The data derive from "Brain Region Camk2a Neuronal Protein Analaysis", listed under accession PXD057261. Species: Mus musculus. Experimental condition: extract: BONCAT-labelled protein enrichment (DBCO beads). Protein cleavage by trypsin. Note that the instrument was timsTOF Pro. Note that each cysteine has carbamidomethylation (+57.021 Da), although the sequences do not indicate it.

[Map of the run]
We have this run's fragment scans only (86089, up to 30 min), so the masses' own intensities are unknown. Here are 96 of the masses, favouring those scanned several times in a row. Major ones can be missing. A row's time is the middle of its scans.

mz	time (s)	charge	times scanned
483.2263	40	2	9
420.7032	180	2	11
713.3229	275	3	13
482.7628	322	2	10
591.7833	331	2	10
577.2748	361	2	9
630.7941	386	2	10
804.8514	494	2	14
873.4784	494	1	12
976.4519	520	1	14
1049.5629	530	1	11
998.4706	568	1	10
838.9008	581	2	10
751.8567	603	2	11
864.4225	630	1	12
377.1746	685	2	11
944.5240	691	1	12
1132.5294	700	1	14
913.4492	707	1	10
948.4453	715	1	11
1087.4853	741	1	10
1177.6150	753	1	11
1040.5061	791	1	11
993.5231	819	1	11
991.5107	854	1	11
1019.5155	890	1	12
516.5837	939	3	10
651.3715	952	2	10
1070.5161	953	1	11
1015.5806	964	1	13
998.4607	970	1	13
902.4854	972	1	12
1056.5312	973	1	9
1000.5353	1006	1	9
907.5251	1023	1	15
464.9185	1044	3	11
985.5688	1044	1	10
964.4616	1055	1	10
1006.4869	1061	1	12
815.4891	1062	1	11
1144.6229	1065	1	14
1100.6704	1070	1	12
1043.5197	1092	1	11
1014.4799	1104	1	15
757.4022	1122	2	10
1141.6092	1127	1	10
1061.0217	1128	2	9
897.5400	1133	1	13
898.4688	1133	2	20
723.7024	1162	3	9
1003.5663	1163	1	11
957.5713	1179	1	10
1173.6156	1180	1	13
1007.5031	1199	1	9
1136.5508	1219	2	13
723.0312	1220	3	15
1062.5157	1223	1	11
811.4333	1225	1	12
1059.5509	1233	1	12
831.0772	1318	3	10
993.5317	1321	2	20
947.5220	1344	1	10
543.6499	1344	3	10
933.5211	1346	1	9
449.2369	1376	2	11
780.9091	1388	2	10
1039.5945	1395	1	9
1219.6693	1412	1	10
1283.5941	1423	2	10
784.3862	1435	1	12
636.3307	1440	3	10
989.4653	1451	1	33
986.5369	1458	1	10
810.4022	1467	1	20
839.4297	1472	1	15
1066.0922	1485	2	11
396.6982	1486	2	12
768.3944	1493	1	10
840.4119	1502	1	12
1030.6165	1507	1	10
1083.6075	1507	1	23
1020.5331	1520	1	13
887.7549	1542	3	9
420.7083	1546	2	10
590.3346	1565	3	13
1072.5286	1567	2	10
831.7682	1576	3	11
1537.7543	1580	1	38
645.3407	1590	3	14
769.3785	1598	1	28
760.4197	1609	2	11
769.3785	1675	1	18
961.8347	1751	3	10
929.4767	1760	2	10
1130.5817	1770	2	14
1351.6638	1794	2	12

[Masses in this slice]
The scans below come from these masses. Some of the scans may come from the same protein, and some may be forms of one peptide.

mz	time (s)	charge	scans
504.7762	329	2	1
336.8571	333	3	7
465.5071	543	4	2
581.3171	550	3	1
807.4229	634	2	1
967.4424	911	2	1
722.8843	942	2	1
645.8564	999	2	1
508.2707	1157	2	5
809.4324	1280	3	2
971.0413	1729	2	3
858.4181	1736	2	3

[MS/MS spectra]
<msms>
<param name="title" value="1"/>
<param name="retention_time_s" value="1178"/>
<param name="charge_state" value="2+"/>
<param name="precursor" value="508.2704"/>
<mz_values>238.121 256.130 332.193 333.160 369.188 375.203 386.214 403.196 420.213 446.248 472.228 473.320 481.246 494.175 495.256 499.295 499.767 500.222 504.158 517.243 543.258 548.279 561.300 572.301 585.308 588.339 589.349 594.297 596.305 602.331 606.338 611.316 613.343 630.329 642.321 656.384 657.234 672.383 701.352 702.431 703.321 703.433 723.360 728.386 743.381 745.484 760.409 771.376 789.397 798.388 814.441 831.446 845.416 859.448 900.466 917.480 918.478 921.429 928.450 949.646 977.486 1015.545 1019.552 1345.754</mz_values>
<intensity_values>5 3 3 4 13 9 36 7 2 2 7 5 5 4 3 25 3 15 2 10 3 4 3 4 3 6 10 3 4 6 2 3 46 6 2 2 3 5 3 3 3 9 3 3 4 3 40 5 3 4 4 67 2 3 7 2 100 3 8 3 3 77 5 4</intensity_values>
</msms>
Best hit: PSAFNIPNR
Reliability: confident
Alternatives: none
Source protein: DmX-like protein 2 (Dmxl2, Q8BPN8)
Fragment ions: y3 = 386.214; y4 = 499.295; y5 = 613.343; y6 = 760.409; y7 = 831.446; y8 = 918.478; b3 = 256.130; b4 = 403.196; b5 = 517.243; b6 = 630.329; y3-NH3 = 369.188; y5-NH3 = 596.305; y6-NH3 = 743.381; y8-H2O = 900.466; b3-H2O = 238.121; b5-NH3 = 500.222; a4 = 375.203; a6 = 602.331

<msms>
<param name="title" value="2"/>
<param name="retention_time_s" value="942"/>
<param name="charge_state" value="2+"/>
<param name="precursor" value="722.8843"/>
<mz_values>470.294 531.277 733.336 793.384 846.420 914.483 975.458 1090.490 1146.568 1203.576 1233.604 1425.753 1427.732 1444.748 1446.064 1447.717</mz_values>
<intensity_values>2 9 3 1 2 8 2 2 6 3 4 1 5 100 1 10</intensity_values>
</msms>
Best hit: KLLDELSDPEASK
Reliability: confident
Alternatives: none
Source protein: DmX-like protein 2 (Dmxl2, Q8BPN8)
Fragment ions: y5 = 531.277; y7 = 733.336; y8 = 846.420; y9 = 975.458; y10 = 1090.490; y11 = 1203.576; b4 = 470.294; b8 = 914.483; precursor = 1444.748

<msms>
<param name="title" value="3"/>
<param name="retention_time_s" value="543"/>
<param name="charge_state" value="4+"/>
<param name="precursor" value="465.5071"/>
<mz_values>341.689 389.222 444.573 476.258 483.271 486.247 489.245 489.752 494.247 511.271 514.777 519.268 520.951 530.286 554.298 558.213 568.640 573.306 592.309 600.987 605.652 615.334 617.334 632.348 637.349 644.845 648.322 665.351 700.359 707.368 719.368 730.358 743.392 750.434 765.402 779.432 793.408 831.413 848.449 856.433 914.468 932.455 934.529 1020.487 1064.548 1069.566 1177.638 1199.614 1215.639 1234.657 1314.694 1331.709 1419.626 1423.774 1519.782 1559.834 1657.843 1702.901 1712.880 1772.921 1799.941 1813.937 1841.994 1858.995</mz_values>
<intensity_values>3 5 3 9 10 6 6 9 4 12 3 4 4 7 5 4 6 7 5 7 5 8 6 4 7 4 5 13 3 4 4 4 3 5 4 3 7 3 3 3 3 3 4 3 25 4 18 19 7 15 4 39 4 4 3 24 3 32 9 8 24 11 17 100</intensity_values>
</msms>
Best hit: unknown

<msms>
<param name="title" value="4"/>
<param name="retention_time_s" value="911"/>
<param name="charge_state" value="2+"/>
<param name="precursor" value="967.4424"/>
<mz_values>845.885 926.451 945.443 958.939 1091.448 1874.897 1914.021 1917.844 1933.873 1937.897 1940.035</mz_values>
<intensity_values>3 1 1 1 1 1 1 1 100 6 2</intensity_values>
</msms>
Best hit: GSVCNVLLTSCHDGVCR
Reliability: tentative
Alternatives: none
Source protein: DmX-like protein 2 (Dmxl2, Q8BPN8), if the peptide is right
Fragment ions: y9 = 1091.448; y14++ = 845.885; precursor-NH3++ = 958.939; precursor = 1933.873

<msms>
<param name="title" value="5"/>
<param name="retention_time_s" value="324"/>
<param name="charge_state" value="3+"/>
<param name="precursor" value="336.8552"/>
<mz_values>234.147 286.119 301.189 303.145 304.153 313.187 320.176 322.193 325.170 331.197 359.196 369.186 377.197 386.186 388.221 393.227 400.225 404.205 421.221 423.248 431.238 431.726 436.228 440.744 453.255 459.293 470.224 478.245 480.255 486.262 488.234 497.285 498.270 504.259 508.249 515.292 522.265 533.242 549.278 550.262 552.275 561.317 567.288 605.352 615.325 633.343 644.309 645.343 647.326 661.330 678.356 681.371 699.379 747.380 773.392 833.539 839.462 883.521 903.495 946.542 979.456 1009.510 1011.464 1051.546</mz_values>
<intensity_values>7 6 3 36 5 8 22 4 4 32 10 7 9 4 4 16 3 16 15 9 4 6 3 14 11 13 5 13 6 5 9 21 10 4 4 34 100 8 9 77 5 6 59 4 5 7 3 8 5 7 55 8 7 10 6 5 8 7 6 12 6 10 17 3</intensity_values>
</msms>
Best hit: YRTEKPSK
Reliability: confident
Alternatives: none
Source protein: SRC kinase signaling inhibitor 1 (Srcin1, Q9QWI6)
Fragment ions: y2 = 234.147; y3 = 331.197; y4 = 459.293; y7++ = 423.248; b2 = 320.176; b3 = 421.221; b4 = 550.262; b5 = 678.356; b7++ = 431.726; y3-H2O = 313.187; b2-NH3 = 303.145; b4-NH3 = 533.242; b5-NH3 = 661.330; a3 = 393.227; a4 = 522.265; int. TEK = 359.196; int. RTEK = 515.292

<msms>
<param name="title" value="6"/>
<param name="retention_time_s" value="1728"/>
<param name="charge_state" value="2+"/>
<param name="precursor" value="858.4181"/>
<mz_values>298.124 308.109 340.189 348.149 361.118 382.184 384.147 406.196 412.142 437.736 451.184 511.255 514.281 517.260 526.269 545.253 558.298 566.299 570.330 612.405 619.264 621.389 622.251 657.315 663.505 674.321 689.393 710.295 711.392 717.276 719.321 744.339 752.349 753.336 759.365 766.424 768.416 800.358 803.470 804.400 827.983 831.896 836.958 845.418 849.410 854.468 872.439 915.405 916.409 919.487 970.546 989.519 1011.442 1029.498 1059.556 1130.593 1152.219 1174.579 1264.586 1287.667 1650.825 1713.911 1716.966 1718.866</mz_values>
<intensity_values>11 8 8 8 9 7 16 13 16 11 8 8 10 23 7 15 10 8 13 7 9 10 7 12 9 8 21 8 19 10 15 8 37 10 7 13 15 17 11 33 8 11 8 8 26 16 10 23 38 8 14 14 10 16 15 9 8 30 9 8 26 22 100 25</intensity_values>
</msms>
Best hit: NNEALDAALFYLSM[Oxidation]K
Reliability: fairly confident
Alternatives: none
Source protein: DmX-like protein 2 (Dmxl2, Q8BPN8)
Fragment ions: y5 = 657.315; y6 = 804.400; y9 = 1059.556; y10 = 1174.579; y11 = 1287.667; b4-NH3 = 412.142; precursor-H2O++ = 849.410

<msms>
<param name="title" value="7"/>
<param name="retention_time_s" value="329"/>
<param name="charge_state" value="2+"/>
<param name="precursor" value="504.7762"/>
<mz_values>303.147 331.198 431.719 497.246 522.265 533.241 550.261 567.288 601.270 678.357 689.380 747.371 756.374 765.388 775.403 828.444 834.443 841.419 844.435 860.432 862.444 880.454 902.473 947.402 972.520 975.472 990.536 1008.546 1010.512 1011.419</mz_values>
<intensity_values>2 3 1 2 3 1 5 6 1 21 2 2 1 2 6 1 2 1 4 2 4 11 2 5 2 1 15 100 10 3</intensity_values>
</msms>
Same neutral mass as scan 5, at another charge and at about the same time. The peaks in common include that scan's b4, b5, b7++ and y3.
Best hit: YRTEKPSK
Reliability: confident
Alternatives: none
Source protein: SRC kinase signaling inhibitor 1 (Srcin1, Q9QWI6)
Fragment ions: y3 = 331.198; y6 = 689.380; b4 = 550.261; b5 = 678.357; b6 = 775.403; b7 = 862.444; b7++ = 431.719; y7-NH3 = 828.444; b2-NH3 = 303.147; b4-NH3 = 533.241; b7-H2O = 844.435; a4 = 522.265; a7 = 834.443; precursor = 1008.546

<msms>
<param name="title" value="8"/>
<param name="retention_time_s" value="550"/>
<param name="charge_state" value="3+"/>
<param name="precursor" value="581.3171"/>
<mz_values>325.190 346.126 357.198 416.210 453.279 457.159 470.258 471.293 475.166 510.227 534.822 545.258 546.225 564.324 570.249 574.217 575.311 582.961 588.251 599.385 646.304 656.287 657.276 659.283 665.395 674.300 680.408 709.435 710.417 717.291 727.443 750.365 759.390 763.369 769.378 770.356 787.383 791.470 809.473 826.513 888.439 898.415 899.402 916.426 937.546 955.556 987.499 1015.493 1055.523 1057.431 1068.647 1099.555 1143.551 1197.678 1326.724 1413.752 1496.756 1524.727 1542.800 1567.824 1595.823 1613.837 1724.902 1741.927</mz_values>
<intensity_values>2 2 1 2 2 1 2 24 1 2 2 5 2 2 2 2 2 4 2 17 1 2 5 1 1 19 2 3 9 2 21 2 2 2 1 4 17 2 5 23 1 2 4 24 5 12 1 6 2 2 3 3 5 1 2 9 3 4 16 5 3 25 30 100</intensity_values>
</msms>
Best hit: KAESEELEVQKPQVK
Reliability: confident
Alternatives: none
Source protein: SRC kinase signaling inhibitor 1 (Srcin1, Q9QWI6)
Fragment ions: y4 = 471.293; y5 = 599.385; y6 = 727.443; y7 = 826.513; y8 = 955.556; y9 = 1068.647; y9++ = 534.822; y10 = 1197.678; y11 = 1326.724; y12 = 1413.752; y13 = 1542.800; y14 = 1613.837; b4 = 416.210; b5 = 545.258; b6 = 674.300; b7 = 787.383; b8 = 916.426; b9 = 1015.493; b10 = 1143.551; b13 = 1496.756; b14 = 1595.823; y4-H2O = 453.279; y6-NH3 = 710.417; y8-H2O = 937.546; b6-H2O = 656.287; b6-NH3 = 657.276; b7-H2O = 769.378; b7-NH3 = 770.356; b8-H2O = 898.415; b8-NH3 = 899.402; a6 = 646.304; a7 = 759.390; a9 = 987.499; a14 = 1567.824; precursor-H2O+++ = 575.311; precursor = 1741.927; int. ESE = 346.126; int. LEVQ = 470.258; int. ESEE = 475.166

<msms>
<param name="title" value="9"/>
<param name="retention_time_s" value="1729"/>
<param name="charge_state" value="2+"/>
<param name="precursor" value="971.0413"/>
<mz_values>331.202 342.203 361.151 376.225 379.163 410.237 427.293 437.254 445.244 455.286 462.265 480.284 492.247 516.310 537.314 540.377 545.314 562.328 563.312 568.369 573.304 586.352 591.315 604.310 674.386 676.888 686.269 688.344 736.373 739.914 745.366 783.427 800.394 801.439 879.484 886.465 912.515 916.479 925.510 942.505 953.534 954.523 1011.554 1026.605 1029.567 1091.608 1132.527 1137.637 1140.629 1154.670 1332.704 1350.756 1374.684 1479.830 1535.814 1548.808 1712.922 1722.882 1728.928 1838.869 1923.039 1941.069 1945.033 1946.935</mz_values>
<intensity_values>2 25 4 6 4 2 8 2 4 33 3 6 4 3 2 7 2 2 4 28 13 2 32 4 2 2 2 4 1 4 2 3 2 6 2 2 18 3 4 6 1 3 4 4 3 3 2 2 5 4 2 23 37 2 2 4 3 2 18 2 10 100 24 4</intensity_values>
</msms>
Best hit: LVYSQPLDLPEAVEVIR
Reliability: confident
Alternatives: none
Source protein: DmX-like protein 2 (Dmxl2, Q8BPN8)
Fragment ions: y4 = 516.310; y8 = 912.515; y10 = 1140.629; y12 = 1350.756; y13++ = 739.914; y14++ = 783.427; y15 = 1728.928; b3 = 376.225; b5 = 591.315; b7 = 801.439; b8 = 916.479; b9 = 1029.567; y14-NH3 = 1548.808; b4-H2O = 445.244; b5-H2O = 573.304; b9-H2O = 1011.554; precursor = 1941.069; int. YSQ-H2O = 361.151; int. YSQ = 379.163
Probable co-eluting peptide: IIDLIPDGYPQISCLPK [z=2] - b3 = 342.203; b4 = 455.286; b5 = 568.369; y5 = 604.310; y8 = 942.505

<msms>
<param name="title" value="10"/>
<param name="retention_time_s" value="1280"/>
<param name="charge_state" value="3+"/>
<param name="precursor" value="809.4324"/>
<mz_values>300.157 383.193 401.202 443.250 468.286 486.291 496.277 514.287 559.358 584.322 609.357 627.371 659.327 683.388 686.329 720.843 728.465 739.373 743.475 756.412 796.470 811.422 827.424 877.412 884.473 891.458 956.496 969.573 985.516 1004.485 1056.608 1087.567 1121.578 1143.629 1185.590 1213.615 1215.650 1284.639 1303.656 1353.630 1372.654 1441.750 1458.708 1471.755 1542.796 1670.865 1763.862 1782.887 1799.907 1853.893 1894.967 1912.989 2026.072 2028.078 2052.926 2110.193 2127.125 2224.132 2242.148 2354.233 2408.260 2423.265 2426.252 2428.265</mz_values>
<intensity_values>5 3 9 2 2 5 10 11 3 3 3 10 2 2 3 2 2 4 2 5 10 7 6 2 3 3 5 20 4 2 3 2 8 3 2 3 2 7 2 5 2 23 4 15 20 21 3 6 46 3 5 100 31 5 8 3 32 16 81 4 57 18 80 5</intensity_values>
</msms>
Best hit: ALDTLLEQTPKEDDEQQVIIK
Reliability: confident
Alternatives: none
Source protein: DmX-like protein 2 (Dmxl2, Q8BPN8)
Fragment ions: y6 = 728.465; y9 = 1087.567; y12 = 1441.750; y13 = 1542.796; y14 = 1670.865; y15 = 1799.907; y16 = 1912.989; y17 = 2026.072; y18 = 2127.125; y19 = 2242.148; y19++ = 1121.578; b3 = 300.157; b4 = 401.202; b5 = 514.287; b6 = 627.371; b7 = 756.412; b8 = 884.473; b9 = 985.516; y14-NH3++ = 827.424; y15-NH3 = 1782.887; y15-H2O++ = 891.458; y16-H2O = 1894.967; y19-H2O = 2224.132; b4-H2O = 383.193; b5-H2O = 496.277; b6-H2O = 609.357; a5 = 486.291; int. LDTL = 443.250
Probable co-eluting peptide: GLRQEVICPCASSPEALTVAIR [z=3] - y5 = 559.358; b6 = 683.388; y7 = 743.475; b7 = 796.470; b8 = 956.496; y9 = 969.573; y10 = 1056.608; y14 = 1471.755

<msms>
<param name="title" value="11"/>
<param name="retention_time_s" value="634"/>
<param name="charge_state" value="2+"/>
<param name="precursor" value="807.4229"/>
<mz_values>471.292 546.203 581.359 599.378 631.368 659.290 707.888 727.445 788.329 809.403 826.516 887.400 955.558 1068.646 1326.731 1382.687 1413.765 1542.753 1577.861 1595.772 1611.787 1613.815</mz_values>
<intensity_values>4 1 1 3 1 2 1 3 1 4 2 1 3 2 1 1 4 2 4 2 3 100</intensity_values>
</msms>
Compared with scan 8, the neutral mass is about 128.10 Da lighter. Recurring here: scan 8's y4, y5, y6, y7, y8, y9, y11 and y12. Moved by the same mass: scan 8's b6 to 546.203 (b5 here), b7 to 659.290 (b6 here), b8 to 788.329 (b7 here), b9 to 887.400 (b8 here).
Best hit: AESEELEVQKPQVK
Reliability: confident
Alternatives: none
Source protein: SRC kinase signaling inhibitor 1 (Srcin1, Q9QWI6)
Fragment ions: y4 = 471.292; y5 = 599.378; y6 = 727.445; y7 = 826.516; y8 = 955.558; y9 = 1068.646; y11 = 1326.731; y12 = 1413.765; b5 = 546.203; b6 = 659.290; b7 = 788.329; b8 = 887.400

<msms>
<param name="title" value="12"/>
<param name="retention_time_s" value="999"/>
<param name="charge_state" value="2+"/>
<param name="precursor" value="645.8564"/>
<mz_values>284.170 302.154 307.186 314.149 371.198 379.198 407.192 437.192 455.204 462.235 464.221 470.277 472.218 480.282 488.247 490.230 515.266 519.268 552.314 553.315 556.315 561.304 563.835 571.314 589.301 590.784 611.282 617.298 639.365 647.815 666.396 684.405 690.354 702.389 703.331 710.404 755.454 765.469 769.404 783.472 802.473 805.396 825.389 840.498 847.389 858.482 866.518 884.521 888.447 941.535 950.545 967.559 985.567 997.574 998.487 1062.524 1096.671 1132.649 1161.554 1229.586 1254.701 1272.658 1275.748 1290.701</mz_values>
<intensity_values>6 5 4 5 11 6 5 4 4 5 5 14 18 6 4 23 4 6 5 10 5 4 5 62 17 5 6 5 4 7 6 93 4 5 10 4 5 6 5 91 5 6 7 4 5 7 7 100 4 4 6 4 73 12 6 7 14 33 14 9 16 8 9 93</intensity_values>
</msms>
Best hit: SAFTTVLTVSHK
Reliability: confident
Alternatives: none
Source protein: DmX-like protein 2 (Dmxl2, Q8BPN8)
Fragment ions: y2 = 284.170; y3 = 371.198; y4 = 470.277; y5 = 571.314; y6 = 684.405; y7 = 783.472; y8 = 884.521; y9 = 985.567; y10 = 1132.649; b4 = 407.192; y5-H2O = 553.315; y6-H2O = 666.396; y7-H2O = 765.469; y8-H2O = 866.518; y9-H2O = 967.559; b5-H2O = 490.230; b6-H2O = 589.301; b7-H2O = 702.389; a4 = 379.198; precursor = 1290.701

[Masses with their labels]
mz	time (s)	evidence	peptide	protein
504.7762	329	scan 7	YRTEKPSK	Srcin1
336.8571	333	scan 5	YRTEKPSK	Srcin1
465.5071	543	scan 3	unassigned	-
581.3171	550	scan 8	KAESEELEVQKPQVK	Srcin1
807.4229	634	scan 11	AESEELEVQKPQVK	Srcin1
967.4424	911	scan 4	GSVCNVLLTSCHDGVCR (uncertain)	Dmxl2, if the peptide is right
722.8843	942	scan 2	KLLDELSDPEASK	Dmxl2
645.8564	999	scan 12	SAFTTVLTVSHK	Dmxl2
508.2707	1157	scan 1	PSAFNIPNR	Dmxl2
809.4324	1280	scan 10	ALDTLLEQTPKEDDEQQVIIK	Dmxl2
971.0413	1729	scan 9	LVYSQPLDLPEAVEVIR	Dmxl2
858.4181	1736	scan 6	NNEALDAALFYLSM[Oxidation]K	Dmxl2

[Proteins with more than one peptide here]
- Scans 1, 2, 6, 9, 10 and 12: 6 peptides of DmX-like protein 2 (Dmxl2, Q8BPN8). These scans cover residues 631-642, 800-812, 977-993, 1659-1673, 1810-1830 and 3019-3027 of its 3032 residues. Scan 4 may belong here too.
- Scans 5, 7, 8 and 11: 3 peptides of SRC kinase signaling inhibitor 1 (Srcin1, Q9QWI6). These scans cover residues 1062-1069 and 1107-1121 of its 1250 residues.